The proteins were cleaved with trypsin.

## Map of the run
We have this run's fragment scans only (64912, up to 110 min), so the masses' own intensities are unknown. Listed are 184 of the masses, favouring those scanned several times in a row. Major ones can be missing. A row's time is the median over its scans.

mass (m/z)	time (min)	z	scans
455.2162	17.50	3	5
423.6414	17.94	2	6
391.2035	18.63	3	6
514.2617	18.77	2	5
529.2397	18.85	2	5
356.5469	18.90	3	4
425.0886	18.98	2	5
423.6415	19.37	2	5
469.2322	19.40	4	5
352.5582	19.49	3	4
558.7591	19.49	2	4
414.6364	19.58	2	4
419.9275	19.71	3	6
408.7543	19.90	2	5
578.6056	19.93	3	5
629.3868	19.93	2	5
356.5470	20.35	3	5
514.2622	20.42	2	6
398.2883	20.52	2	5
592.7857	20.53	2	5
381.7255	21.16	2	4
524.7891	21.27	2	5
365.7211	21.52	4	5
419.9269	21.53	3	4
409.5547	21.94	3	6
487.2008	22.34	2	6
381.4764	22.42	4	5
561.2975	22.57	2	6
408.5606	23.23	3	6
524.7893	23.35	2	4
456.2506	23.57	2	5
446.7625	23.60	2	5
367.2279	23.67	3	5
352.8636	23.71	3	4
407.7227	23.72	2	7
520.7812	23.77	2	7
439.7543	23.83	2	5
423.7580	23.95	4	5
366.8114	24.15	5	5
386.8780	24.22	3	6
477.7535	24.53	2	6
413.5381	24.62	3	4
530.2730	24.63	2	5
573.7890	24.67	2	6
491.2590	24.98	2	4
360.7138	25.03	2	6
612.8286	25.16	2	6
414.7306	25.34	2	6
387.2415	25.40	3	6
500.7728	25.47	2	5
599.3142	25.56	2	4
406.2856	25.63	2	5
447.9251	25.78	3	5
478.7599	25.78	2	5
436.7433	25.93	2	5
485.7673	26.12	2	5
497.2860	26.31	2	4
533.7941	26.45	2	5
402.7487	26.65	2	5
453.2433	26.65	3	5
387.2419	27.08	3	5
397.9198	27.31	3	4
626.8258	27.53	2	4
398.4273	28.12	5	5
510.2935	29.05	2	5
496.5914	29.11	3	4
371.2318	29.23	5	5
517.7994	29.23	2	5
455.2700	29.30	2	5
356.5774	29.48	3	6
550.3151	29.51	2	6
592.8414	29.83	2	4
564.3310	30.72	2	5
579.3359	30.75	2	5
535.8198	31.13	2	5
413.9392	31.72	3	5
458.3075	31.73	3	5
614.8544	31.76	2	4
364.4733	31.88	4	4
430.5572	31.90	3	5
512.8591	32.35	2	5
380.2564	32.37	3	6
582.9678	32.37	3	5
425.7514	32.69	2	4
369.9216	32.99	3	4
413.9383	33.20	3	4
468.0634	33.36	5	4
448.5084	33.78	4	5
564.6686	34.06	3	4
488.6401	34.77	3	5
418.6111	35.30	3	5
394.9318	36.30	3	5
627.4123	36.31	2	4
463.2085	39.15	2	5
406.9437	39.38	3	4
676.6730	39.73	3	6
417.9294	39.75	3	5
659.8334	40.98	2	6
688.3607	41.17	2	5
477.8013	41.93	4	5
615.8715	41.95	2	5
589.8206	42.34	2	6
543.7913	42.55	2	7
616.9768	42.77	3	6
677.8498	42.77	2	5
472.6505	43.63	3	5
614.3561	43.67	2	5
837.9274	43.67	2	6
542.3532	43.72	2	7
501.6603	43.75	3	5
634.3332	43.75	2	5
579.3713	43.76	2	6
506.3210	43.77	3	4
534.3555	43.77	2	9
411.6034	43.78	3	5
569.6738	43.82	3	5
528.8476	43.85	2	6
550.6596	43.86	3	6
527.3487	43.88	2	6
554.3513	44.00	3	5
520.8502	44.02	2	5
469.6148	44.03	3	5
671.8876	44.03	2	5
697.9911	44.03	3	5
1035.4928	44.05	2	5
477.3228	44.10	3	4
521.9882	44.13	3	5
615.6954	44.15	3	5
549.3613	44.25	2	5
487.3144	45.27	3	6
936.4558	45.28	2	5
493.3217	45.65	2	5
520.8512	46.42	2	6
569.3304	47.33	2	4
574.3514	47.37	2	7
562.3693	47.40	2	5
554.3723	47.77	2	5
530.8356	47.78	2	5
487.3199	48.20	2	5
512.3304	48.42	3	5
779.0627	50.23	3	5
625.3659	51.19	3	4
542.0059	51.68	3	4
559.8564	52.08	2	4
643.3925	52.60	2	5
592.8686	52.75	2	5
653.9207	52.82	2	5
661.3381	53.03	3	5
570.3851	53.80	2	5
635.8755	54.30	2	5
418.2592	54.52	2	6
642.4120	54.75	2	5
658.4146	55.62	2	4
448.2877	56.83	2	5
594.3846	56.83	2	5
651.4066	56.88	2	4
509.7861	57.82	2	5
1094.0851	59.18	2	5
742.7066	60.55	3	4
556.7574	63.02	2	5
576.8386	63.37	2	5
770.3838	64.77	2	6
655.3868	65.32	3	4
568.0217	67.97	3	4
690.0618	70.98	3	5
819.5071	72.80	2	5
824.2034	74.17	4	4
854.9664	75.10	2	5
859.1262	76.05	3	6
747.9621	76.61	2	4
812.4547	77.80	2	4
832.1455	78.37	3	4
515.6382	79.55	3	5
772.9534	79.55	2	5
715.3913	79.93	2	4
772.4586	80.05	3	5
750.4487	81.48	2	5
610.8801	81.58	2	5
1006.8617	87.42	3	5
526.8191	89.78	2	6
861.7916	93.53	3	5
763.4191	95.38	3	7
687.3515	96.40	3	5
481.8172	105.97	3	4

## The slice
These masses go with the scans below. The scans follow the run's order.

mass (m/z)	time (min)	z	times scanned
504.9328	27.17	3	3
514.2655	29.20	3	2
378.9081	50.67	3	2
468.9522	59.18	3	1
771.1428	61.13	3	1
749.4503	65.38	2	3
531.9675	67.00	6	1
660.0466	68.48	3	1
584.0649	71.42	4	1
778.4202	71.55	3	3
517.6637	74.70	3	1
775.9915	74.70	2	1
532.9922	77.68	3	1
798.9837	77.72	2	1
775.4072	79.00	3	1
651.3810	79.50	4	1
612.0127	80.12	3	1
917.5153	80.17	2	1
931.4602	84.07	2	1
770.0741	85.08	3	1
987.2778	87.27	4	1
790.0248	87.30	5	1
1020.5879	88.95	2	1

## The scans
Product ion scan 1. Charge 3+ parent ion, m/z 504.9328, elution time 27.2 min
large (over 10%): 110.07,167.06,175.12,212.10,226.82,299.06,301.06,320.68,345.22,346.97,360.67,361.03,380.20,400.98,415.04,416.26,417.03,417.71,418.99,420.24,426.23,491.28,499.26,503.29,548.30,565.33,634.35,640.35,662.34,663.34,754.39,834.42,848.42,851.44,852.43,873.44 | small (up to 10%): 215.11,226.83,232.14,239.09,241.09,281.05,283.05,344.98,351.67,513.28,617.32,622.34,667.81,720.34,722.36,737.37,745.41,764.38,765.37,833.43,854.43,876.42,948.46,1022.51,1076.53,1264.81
Fragment matches:
y1: 175.12
y2: 232.14
y3: 345.22
y4: 416.26
y5: 503.29
y6: 640.35
y6^2: 320.68
y7: 754.39
y8: 851.44
y8^2: 426.23
y10: 1022.51
b1: 420.24
b2: 491.28
b3: 548.30
b4: 662.34
b6: 873.44
y2-NH3: 215.11
y6-H2O: 622.34
y7-NH3: 737.37
y8-H2O: 833.43
y8-NH3: 834.42
y8-NH3^2: 417.71
y9-NH3: 948.46
y11-NH3: 1076.53
a4: 634.35
p-NH3^3: 499.26
internal-NP: 212.10
imm H: 110.07
Putative IDs:
1. [+304.2071]-DAGNPNHSAIGR: 0.99

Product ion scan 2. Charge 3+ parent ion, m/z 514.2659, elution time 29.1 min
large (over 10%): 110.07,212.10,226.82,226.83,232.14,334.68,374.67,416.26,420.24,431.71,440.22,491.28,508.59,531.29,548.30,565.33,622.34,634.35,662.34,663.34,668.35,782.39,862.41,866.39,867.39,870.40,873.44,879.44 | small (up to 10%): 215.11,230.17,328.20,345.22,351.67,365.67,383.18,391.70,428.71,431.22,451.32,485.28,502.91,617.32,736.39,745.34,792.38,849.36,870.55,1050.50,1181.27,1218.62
Relative to scan 1, this peptide measures about 28.00 Da heavier. Shared peaks include scan 1's b1, b2, b3, b4, b6, y2, y3 and y4. Moved by the same mass, divided by the ion's charge: that scan's y5 to 531.29, y6 to 668.35, y6^2 to 334.68, y7 to 782.39, y8 to 879.44.
Fragment matches:
y2: 232.14
y3: 345.22
y4: 416.26
y5: 531.29
y6: 668.35
y6^2: 334.68
y7: 782.39
y7^2: 391.70
y8: 879.44
y8^2: 440.22
y10: 1050.50
b1: 420.24
b2: 491.28
b3: 548.30
b4: 662.34
b6: 873.44
y2-NH3: 215.11
y3-NH3: 328.20
y7-NH3^2: 383.18
y8-NH3: 862.41
y8-H2O^2: 431.22
y8-NH3^2: 431.71
a4: 634.35
p-NH3^3: 508.59
internal-NP: 212.10
imm H: 110.07
Putative IDs:
1. [+304.2071]-DAGNPNHS[+27.9949]AIGR: 0.90

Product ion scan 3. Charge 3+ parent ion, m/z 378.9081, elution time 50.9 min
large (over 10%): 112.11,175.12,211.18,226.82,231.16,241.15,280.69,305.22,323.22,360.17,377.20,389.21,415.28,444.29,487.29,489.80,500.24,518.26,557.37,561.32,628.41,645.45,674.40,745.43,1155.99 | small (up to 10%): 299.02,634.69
Fragment matches:
y1: 175.12
y3: 377.20
y5: 561.32
y6: 674.40
b1^2: 231.16
b3: 645.45
b3^2: 323.22
b5^2: 415.28
y3-NH3: 360.17
b2-NH3: 557.37
b3-NH3: 628.41
tag ion: 305.22
Putative IDs:
1. [+304.2071]-RLALAMR: 0.99

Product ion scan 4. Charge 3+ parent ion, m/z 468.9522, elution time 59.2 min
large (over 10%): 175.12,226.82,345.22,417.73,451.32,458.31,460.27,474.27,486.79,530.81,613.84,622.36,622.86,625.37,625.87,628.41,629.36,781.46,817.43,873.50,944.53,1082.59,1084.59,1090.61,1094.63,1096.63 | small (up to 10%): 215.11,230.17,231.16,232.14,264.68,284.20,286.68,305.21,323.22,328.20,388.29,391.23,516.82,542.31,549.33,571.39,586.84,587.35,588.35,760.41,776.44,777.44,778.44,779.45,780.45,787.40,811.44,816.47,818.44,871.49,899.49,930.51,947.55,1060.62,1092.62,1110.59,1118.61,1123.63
Fragment matches:
y1: 175.12
y2: 232.14
y3: 345.22
y4: 458.31
y5: 571.39
y6: 628.41
y8: 816.47
y9: 873.50
y10: 944.53
b1^2: 231.16
b5: 777.44
b6^2: 417.73
b7: 947.55
b7^2: 474.27
b8: 1060.62
b8^2: 530.81
y2-NH3: 215.11
y3-NH3: 328.20
b3-NH3^2: 286.68
b4-NH3: 629.36
b5-NH3: 760.41
b6-NH3: 817.43
b7-NH3: 930.51
internal-GLI: 284.20
tag ion: 305.21
Putative IDs:
1. [+304.2071]-RAGGMGLILGR: 0.99

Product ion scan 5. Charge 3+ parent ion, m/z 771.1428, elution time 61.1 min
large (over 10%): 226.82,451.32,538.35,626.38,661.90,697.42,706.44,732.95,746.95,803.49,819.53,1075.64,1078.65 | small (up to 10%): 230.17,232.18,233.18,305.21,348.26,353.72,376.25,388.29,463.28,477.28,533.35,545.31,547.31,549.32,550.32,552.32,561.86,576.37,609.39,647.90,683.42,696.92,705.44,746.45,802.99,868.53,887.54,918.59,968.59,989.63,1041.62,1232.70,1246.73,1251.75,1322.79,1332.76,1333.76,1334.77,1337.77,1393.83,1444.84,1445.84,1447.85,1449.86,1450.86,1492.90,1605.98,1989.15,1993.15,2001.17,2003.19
Fragment matches:
y1: 451.32
y2: 538.35
y3: 609.39
y4: 706.44
y4^2: 353.72
y5: 819.53
y6: 918.59
y7: 989.63
y10: 1246.73
y12^2: 868.53
y14^2: 968.59
b1: 376.25
b2: 463.28
b3: 576.37
b5^2: 533.35
b6^2: 561.86
b7: 1251.75
b7^2: 626.38
b8: 1322.79
b8^2: 661.90
b9: 1393.83
b9^2: 697.42
b10: 1492.90
b10^2: 746.95
b11: 1605.98
b11^2: 803.49
b13^2: 887.54
a1: 348.26
tag ion: 305.21
Putative IDs:
1. [+304.2071]-ASLGK[+304.2071]GEAAVLPASK[+304.2071]: 0.99

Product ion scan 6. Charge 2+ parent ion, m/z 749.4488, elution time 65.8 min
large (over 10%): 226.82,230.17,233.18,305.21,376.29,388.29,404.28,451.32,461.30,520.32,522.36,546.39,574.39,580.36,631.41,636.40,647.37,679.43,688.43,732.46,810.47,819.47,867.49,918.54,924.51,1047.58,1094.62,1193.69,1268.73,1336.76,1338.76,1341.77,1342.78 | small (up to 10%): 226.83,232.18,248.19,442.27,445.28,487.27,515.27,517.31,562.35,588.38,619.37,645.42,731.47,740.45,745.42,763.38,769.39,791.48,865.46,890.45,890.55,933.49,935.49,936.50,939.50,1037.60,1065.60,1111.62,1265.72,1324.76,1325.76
Fragment matches:
y1: 451.32
y2: 580.36
y3: 679.43
y4: 810.47
y5: 867.49
y6: 924.51
y7: 1037.60
y8: 1094.62
b1: 404.28
b2: 461.30
b3: 574.39
b4: 631.41
b5: 688.43
b6: 819.47
b7: 918.54
b8: 1047.58
y2-H2O: 562.35
a1: 376.29
a3: 546.39
a6: 791.48
a7: 890.55
p-H2O^2: 740.45
tag ion: 305.21
Putative IDs:
1. [+304.2071]-VGLGGMVEK[+304.2071]: 0.99

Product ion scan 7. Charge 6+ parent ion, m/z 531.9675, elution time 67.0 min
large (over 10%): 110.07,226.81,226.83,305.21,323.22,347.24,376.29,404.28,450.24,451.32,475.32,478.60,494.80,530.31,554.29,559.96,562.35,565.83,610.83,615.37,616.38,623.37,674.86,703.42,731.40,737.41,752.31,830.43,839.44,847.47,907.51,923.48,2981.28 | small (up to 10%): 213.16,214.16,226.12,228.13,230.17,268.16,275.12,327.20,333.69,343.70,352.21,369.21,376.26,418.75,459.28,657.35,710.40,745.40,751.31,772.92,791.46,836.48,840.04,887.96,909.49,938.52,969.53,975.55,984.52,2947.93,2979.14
Fragment matches: none
Putative IDs: none found

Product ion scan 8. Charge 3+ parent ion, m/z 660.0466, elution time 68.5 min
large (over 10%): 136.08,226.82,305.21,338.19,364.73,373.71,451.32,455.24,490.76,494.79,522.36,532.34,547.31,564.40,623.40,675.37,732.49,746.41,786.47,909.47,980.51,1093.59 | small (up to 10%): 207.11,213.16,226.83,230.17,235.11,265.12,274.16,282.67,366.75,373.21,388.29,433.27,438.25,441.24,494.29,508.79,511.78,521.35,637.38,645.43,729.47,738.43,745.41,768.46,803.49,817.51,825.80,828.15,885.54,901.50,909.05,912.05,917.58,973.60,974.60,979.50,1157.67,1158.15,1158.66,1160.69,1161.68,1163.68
Fragment matches:
y1: 451.32
y2: 522.36
y3: 623.40
y4: 786.47
y5: 885.54
b3: 547.31
b4: 675.37
b5: 746.41
b6: 909.47
b7: 980.51
b8: 1093.59
y4-H2O: 768.46
internal-AY-CO: 207.11
internal-LV: 213.16
internal-AY: 235.11
internal-YT: 265.12
imm Y: 136.08
tag ion: 305.21
Putative IDs:
1. [+304.2071]-NGAQAYALVYTAK[+304.2071]: 0.99
Apparently also in the isolation window: [+304.2071]-GAVITAVSPGSPALK[+304.2071] (3+, m/z 659.41): b2 433.27, b3 532.34, y2 564.40, b4 645.43, y4 732.49, b6 817.51, y7 973.60

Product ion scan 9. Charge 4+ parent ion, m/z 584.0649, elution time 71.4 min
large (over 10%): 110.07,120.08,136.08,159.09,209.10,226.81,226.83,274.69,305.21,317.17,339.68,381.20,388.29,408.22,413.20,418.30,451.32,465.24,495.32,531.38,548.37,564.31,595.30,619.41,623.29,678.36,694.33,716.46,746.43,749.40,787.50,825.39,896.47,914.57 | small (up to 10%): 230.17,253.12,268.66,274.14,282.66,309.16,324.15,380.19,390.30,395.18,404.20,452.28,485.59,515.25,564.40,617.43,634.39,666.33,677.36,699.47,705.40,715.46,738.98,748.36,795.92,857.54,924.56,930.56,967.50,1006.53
Fragment matches:
y1: 451.32
y2: 548.37
y2^2: 274.69
y3: 619.41
y4: 716.46
y5: 787.50
y6: 924.56
y10^2: 705.40
b1: 465.24
b2: 564.31
b3: 678.36
b4: 825.39
internal-HA: 209.10
internal-WH: 324.15
internal-WHA: 395.18
imm H: 110.07
imm W: 159.09
tag ion: 305.21
Putative IDs:
1. [+304.2071]-C[+57.0215]VNM[+15.9949]VADLWHAPAPK[+304.2071]: 0.99

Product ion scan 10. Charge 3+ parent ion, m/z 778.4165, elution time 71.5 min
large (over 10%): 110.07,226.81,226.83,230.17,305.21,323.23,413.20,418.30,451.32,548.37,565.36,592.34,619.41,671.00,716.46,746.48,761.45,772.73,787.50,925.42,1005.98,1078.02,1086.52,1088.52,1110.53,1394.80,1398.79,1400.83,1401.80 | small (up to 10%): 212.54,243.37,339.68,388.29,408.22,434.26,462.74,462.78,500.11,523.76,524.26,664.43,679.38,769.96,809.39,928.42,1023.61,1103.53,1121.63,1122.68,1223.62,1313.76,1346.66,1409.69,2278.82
The same neutral mass as scan 9, at another charge and at about the same time. Shared peaks include that scan's y1, y2, y3, y4 and y5.
Fragment matches:
y1: 451.32
y2: 548.37
y3: 619.41
y4: 716.46
y5: 787.50
y6^2: 462.78
b7: 1110.53
b8: 1223.62
b9: 1409.69
b11^2: 809.39
imm H: 110.07
tag ion: 305.21
Putative IDs:
1. [+304.2071]-C[+57.0215]VNM[+15.9949]VADLWHAPAPK[+304.2071]: 0.99

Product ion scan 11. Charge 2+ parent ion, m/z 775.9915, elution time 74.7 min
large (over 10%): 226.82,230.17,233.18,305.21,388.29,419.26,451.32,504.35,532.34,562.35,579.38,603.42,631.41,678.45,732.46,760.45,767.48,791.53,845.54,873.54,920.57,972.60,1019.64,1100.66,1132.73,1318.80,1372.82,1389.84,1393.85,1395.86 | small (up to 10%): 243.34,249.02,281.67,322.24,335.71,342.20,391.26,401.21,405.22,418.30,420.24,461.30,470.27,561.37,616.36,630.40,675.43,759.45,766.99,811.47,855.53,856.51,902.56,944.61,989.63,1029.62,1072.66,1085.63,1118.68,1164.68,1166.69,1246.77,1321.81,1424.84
Fragment matches:
y1: 451.32
y2: 579.38
y3: 678.45
y4: 791.53
y5: 920.57
y6: 1019.64
y7: 1132.73
b1: 419.26
b2: 532.34
b3: 631.41
b4: 760.45
b5: 873.54
b6: 972.60
b7: 1100.66
y2-H2O: 561.37
y2-NH3: 562.35
y5-H2O: 902.56
b5-H2O: 855.53
b5-NH3: 856.51
a1: 391.26
a2: 504.35
a3: 603.42
a4: 732.46
a5: 845.54
a6: 944.61
p-H2O^2: 766.99
p-NH3^2: 767.48
internal-LVE: 342.20
tag ion: 305.21
Putative IDs:
1. [+304.2071]-NLVELVQK[+304.2071]: 0.99

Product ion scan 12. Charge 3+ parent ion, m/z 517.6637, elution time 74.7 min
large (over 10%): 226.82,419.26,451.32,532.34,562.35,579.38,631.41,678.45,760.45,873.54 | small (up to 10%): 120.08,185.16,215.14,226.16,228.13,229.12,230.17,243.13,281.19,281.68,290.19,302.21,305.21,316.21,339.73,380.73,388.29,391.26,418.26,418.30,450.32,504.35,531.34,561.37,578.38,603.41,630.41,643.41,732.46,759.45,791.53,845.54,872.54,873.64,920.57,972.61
Same neutral mass as scan 11, in a different charge state and at about the same time. The peaks in common include scan 11's b4, b5, b6, y1, y2, y3, y4 and y5.
Fragment matches:
y1: 451.32
y1^2: 226.16
y2: 579.38
y2^2: 290.19
y3: 678.45
y3^2: 339.73
y4: 791.53
y5: 920.57
b1: 419.26
b2: 532.34
b3: 631.41
b4: 760.45
b5: 873.54
b6: 972.61
y2-H2O: 561.37
y2-NH3: 562.35
y2-NH3^2: 281.68
a1: 391.26
a2: 504.35
a3: 603.41
a4: 732.46
a5: 845.54
internal-EL-CO: 215.14
internal-VQ: 228.13
internal-VE: 229.12
internal-EL: 243.13
tag ion: 305.21
Putative IDs:
1. [+304.2071]-NLVELVQK[+304.2071]: 0.99

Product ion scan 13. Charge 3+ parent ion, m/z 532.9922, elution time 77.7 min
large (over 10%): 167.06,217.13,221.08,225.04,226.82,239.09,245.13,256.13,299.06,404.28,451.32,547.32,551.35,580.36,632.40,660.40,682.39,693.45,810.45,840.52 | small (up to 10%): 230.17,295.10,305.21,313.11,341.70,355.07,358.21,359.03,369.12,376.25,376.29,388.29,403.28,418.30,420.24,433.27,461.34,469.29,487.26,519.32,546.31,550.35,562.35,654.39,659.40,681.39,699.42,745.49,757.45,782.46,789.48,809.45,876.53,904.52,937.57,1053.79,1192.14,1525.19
Fragment matches:
y1: 451.32
y2: 580.36
y3: 693.45
y4: 840.52
y5: 937.57
y5^2: 469.29
b1: 376.25
b2: 433.27
b3: 547.32
b4: 660.40
b5: 757.45
b6: 904.52
y2-H2O: 562.35
a3: 519.32
a4: 632.40
a6: 876.53
internal-PF-CO: 217.13
internal-PF: 245.13
internal-IPF: 358.21
internal-PFLE: 487.26
tag ion: 305.21
Putative IDs:
1. [+304.2071]-AGNIPFLEK[+304.2071]: 0.99

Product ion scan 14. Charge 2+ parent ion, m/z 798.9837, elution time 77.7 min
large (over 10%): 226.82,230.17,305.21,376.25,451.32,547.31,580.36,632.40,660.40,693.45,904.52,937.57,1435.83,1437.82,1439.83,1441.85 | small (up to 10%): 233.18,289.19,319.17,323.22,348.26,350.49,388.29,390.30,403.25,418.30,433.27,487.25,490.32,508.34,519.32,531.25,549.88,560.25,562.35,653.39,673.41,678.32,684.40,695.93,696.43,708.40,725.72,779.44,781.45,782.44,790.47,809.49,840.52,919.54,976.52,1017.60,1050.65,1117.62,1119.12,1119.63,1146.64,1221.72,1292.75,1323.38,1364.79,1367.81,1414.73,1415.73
Same neutral mass as scan 13, in a different charge state and at about the same time. Recurring here: scan 13's b3, b4, b6, y1, y2, y3, y4 and y5.
Fragment matches:
y1: 451.32
y2: 580.36
y3: 693.45
y4: 840.52
y5: 937.57
y6: 1050.65
y8: 1221.72
b1: 376.25
b2: 433.27
b3: 547.31
b4: 660.40
b6: 904.52
b7: 1017.60
b8: 1146.64
y2-H2O: 562.35
a1: 348.26
a3: 519.32
a4: 632.40
p-NH3^2: 790.47
internal-PFLE: 487.25
tag ion: 305.21
Putative IDs:
1. [+304.2071]-AGNIPFLEK[+304.2071]: 0.99

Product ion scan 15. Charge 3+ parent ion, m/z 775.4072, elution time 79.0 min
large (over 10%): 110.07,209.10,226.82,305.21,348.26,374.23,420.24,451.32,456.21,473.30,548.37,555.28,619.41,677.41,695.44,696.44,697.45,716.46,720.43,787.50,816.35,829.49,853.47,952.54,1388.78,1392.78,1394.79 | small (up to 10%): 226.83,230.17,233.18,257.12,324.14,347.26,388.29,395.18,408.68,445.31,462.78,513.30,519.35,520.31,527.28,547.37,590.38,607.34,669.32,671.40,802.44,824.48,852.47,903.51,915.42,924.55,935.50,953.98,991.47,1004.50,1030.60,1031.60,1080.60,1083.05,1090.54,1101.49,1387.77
Compared with scan 10, this peptide measures about 9.03 Da lighter. The peaks in common include scan 10's y1, y2, y3, y4, y5 and y6^2. Shifted by that mass: scan 10's b7 to 1101.49.
Fragment matches:
y1: 451.32
y2: 548.37
y3: 619.41
y4: 716.46
y5: 787.50
y6: 924.55
y6^2: 462.78
b1: 456.21
b2: 555.28
b3: 669.32
b4: 816.35
b5: 915.42
b7: 1101.49
a2: 527.28
internal-WHA: 395.18
imm H: 110.07
tag ion: 305.21
Putative IDs:
1. [+304.2071]-C[+47.9847]VNM[+15.9949]VADLWHAPAPK[+304.2071]: 0.90

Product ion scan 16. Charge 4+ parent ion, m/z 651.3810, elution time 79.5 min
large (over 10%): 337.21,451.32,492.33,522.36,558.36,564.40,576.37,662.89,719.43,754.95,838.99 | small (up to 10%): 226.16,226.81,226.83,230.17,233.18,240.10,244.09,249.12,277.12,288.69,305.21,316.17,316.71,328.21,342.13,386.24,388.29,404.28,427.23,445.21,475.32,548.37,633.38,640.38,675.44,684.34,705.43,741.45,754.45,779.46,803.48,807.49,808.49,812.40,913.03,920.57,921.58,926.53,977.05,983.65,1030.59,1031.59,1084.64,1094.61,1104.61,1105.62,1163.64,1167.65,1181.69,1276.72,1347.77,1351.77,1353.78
Fragment matches:
y1: 451.32
y1^2: 226.16
y2: 522.36
y4: 779.46
y5: 926.53
y7: 1094.61
b1: 404.28
b3: 983.65
b3^2: 492.33
b6^2: 662.89
b7^2: 719.43
b8^2: 754.95
b9^2: 803.48
b10^2: 838.99
b12^2: 977.05
internal-FE-CO: 249.12
internal-FE: 277.12
internal-PAF: 316.17
internal-PED: 342.13
internal-PAFE: 445.21
tag ion: 305.21
Putative IDs:
1. [+304.2071]-VFK[+304.2071]PEDIAPAFEQAK[+304.2071]: 0.99
Apparently also in the isolation window: [+304.2071]-LGTPPPYLDQLK[+304.2071] (3+, m/z 650.72): b2 475.32, y2 564.40, b3 576.37, y4 807.49, y5 920.57, b7 1030.59

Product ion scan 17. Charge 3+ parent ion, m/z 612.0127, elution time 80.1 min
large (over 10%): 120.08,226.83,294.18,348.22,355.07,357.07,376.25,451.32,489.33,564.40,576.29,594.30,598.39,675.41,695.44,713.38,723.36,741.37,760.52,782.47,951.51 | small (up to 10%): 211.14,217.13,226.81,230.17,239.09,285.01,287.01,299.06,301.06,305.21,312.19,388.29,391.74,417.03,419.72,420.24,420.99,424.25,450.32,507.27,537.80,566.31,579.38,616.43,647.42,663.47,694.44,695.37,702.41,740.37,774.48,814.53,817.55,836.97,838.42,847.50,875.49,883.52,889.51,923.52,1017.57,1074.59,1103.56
Fragment matches:
y1: 451.32
y2: 598.39
y3: 695.44
y3^2: 348.22
y4: 782.47
y4^2: 391.74
y5: 883.52
b1: 420.24
b2: 507.27
b3: 594.30
b4: 741.37
b5: 838.42
b6: 951.51
b3-H2O: 576.29
b4-H2O: 723.36
a3: 566.31
a4: 713.38
a6: 923.52
internal-PL: 211.14
internal-PLT-H2O: 294.18
internal-PLT: 312.19
imm F: 120.08
tag ion: 305.21
Putative IDs:
1. [+304.2071]-DSSFPLTSPFK[+304.2071]: 0.99
Apparently also in the isolation window: [+304.2071]-AIWVDQGPVLK[+304.2071] (3+, m/z 612.04): b2 489.33, y2 564.40, y3 663.47, b3 675.41, y4 760.52, b4 774.48, y5 817.55, b5 889.51, b6 1017.57, b7 1074.59

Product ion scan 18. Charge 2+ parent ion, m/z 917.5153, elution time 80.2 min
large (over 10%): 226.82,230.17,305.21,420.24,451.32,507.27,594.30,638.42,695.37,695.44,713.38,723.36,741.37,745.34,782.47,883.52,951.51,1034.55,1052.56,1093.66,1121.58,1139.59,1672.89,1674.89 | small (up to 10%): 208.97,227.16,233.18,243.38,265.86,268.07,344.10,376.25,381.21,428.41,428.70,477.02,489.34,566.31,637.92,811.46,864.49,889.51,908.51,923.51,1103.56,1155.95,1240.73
Same neutral mass as scan 17, in a different charge state and at about the same time. Shared peaks include scan 17's b2, b3, b4, b6, y1, y3, y4 and y5.
Fragment matches:
y1: 451.32
y3: 695.44
y4: 782.47
y5: 883.52
y7: 1093.66
y8: 1240.73
b1: 420.24
b2: 507.27
b3: 594.30
b4: 741.37
b6: 951.51
b7: 1052.56
b8: 1139.59
b4-H2O: 723.36
b7-H2O: 1034.55
b8-H2O: 1121.58
a3: 566.31
a4: 713.38
a6: 923.51
p-H2O^2: 908.51
tag ion: 305.21
Putative IDs:
1. [+304.2071]-DSSFPLTSPFK[+304.2071]: 0.99

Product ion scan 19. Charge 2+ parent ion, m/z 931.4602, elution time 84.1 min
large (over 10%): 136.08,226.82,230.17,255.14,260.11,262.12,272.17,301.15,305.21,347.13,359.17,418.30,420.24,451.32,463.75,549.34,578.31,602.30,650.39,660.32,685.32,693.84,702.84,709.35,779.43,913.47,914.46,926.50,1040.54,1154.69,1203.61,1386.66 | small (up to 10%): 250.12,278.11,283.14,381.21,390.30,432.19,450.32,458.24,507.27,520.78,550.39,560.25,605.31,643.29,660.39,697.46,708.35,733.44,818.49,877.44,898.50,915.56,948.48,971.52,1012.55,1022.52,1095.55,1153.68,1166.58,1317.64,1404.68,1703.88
Fragment matches: none
Putative IDs: unassigned

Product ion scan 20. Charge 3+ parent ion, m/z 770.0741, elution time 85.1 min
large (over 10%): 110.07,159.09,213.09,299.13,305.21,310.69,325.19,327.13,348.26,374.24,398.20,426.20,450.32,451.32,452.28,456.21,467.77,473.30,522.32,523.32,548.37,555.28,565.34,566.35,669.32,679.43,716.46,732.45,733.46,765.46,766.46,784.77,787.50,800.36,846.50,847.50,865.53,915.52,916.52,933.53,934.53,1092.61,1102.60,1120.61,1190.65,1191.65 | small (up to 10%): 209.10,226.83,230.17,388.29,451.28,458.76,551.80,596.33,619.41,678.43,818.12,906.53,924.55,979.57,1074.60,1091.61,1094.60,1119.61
Relative to scan 15, this peptide measures about 16.00 Da lighter. Recurring here: that scan's b2, b3, y1, y2, y3, y4, y5 and y6. Shifted by that mass: scan 15's b4 to 800.36.
Fragment matches:
y1: 451.32
y2: 548.37
y3: 619.41
y4: 716.46
y5: 787.50
y6: 924.55
b1: 456.21
b2: 555.28
b3: 669.32
b4: 800.36
imm H: 110.07
imm W: 159.09
tag ion: 305.21
Putative IDs:
1. [+304.2071]-C[+47.9847]VNMVADLWHAPAPK[+304.2071]: 0.90

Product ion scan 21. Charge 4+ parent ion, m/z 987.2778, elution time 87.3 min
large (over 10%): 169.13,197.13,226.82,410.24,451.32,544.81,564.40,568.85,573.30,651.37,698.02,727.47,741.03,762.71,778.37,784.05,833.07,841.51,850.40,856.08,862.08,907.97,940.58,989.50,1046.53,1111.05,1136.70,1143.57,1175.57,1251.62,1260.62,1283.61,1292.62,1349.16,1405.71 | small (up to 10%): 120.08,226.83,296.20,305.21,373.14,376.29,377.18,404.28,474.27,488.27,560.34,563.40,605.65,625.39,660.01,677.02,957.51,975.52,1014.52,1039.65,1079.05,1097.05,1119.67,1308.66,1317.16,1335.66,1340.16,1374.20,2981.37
Fragment matches:
y1: 451.32
y2: 564.40
y3: 727.47
y4: 841.51
y5: 940.58
y6: 1039.65
y7: 1136.70
y7^2: 568.85
y8^2: 625.39
b1: 404.28
b6: 975.52
b6^2: 488.27
b7^2: 544.81
b9^2: 651.37
b14^2: 907.97
b14^3: 605.65
b15^2: 989.50
b15^3: 660.01
b16^2: 1046.53
b16^3: 698.02
b17^2: 1111.05
b17^3: 741.03
b18^2: 1175.57
b18^3: 784.05
b19^3: 833.07
b20^2: 1292.62
b20^3: 862.08
b21^2: 1349.16
b22^2: 1405.71
y7-NH3: 1119.67
y7-NH3^2: 560.34
b6-H2O: 957.51
b20-H2O^2: 1283.61
b21-H2O^2: 1340.16
a1: 376.29
internal-PV-CO: 169.13
internal-PV: 197.13
internal-PVV: 296.20
internal-NEE: 373.14
internal-VNY: 377.18
internal-PVVN: 410.24
internal-PVVNY: 573.30
imm F: 120.08
tag ion: 305.21
Putative IDs:
1. [+304.2071]-VM[+15.9949]VTSHLGRPTEGEYNEEFSLLPVVNYLK[+304.2071]: 0.99

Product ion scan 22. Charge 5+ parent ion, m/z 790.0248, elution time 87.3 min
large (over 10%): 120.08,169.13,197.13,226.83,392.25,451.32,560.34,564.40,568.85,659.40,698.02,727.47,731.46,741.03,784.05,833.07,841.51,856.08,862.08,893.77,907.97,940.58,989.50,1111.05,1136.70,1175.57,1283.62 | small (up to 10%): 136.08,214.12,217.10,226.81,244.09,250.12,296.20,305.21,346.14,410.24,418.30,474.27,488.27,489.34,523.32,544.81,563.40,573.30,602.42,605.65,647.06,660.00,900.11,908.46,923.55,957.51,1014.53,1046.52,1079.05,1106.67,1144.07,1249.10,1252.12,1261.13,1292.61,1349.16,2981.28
Same neutral mass as scan 21, in a different charge state and at about the same time. Recurring here: that scan's b21^2, y1, y2, y3, y4, y5, y7 and y7^2.
Fragment matches:
y1: 451.32
y2: 564.40
y3: 727.47
y4: 841.51
y5: 940.58
y7: 1136.70
y7^2: 568.85
b6^2: 488.27
b7^2: 544.81
b14^2: 907.97
b14^3: 605.65
b15^2: 989.50
b15^3: 660.00
b16^2: 1046.52
b16^3: 698.02
b17^2: 1111.05
b17^3: 741.03
b18^2: 1175.57
b18^3: 784.05
b19^2: 1249.10
b19^3: 833.07
b20^2: 1292.61
b20^3: 862.08
b21^2: 1349.16
y5-NH3: 923.55
y7-NH3^2: 560.34
b6-H2O: 957.51
b20-H2O^2: 1283.62
a2: 523.32
internal-PV-CO: 169.13
internal-PV: 197.13
internal-VN: 214.12
internal-NE: 244.09
internal-PVV: 296.20
internal-PVVN: 410.24
internal-PVVNY: 573.30
imm F: 120.08
imm Y: 136.08
tag ion: 305.21
Putative IDs:
1. [+304.2071]-VM[+15.9949]VTSHLGRPTEGEYNEEFSLLPVVNYLK[+304.2071]: 0.99

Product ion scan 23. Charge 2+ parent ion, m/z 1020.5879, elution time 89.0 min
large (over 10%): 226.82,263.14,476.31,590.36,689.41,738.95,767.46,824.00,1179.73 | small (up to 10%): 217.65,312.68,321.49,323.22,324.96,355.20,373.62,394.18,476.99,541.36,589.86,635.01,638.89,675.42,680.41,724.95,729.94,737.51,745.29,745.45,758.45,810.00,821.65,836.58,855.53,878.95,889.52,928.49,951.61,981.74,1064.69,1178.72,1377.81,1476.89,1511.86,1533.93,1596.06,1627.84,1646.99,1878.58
Fragment matches:
y2: 263.14
y3: 394.18
b1: 737.51
b2: 836.58
b3: 951.61
b4: 1064.69
b5: 1179.73
b6^2: 638.89
b7: 1377.81
b7^2: 689.41
b8: 1476.89
b8^2: 738.95
b9^2: 767.46
b10: 1646.99
b10^2: 824.00
b11^2: 889.52
b7-H2O^2: 680.41
b8-H2O^2: 729.94
b9-H2O^2: 758.45
internal-PTVG: 355.20
Putative IDs:
1. [+304.2071]-K[+304.2071]VDIDPTVGLMPF: 0.99

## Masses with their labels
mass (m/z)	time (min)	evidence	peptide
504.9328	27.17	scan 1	[+304.2071]-DAGNPNHSAIGR
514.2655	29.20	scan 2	[+304.2071]-DAGNPNHS[+27.9949]AIGR
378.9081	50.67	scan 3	[+304.2071]-RLALAMR
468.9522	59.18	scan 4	[+304.2071]-RAGGMGLILGR
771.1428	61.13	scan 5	[+304.2071]-ASLGK[+304.2071]GEAAVLPASK[+304.2071]
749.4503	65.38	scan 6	[+304.2071]-VGLGGMVEK[+304.2071]
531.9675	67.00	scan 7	no label
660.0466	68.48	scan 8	[+304.2071]-NGAQAYALVYTAK[+304.2071]
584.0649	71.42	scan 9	[+304.2071]-C[+57.0215]VNM[+15.9949]VADLWHAPAPK[+304.2071]
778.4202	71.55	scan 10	[+304.2071]-C[+57.0215]VNM[+15.9949]VADLWHAPAPK[+304.2071]
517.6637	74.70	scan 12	[+304.2071]-NLVELVQK[+304.2071]
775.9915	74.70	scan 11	[+304.2071]-NLVELVQK[+304.2071]
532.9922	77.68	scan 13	[+304.2071]-AGNIPFLEK[+304.2071]
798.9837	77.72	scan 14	[+304.2071]-AGNIPFLEK[+304.2071]
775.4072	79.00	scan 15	[+304.2071]-C[+47.9847]VNM[+15.9949]VADLWHAPAPK[+304.2071]
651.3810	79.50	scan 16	[+304.2071]-VFK[+304.2071]PEDIAPAFEQAK[+304.2071]
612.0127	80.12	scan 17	[+304.2071]-DSSFPLTSPFK[+304.2071]
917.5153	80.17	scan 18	[+304.2071]-DSSFPLTSPFK[+304.2071]
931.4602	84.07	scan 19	no label
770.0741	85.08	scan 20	[+304.2071]-C[+47.9847]VNMVADLWHAPAPK[+304.2071]
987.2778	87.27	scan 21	[+304.2071]-VM[+15.9949]VTSHLGRPTEGEYNEEFSLLPVVNYLK[+304.2071]
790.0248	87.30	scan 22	[+304.2071]-VM[+15.9949]VTSHLGRPTEGEYNEEFSLLPVVNYLK[+304.2071]
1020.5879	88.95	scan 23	[+304.2071]-K[+304.2071]VDIDPTVGLMPF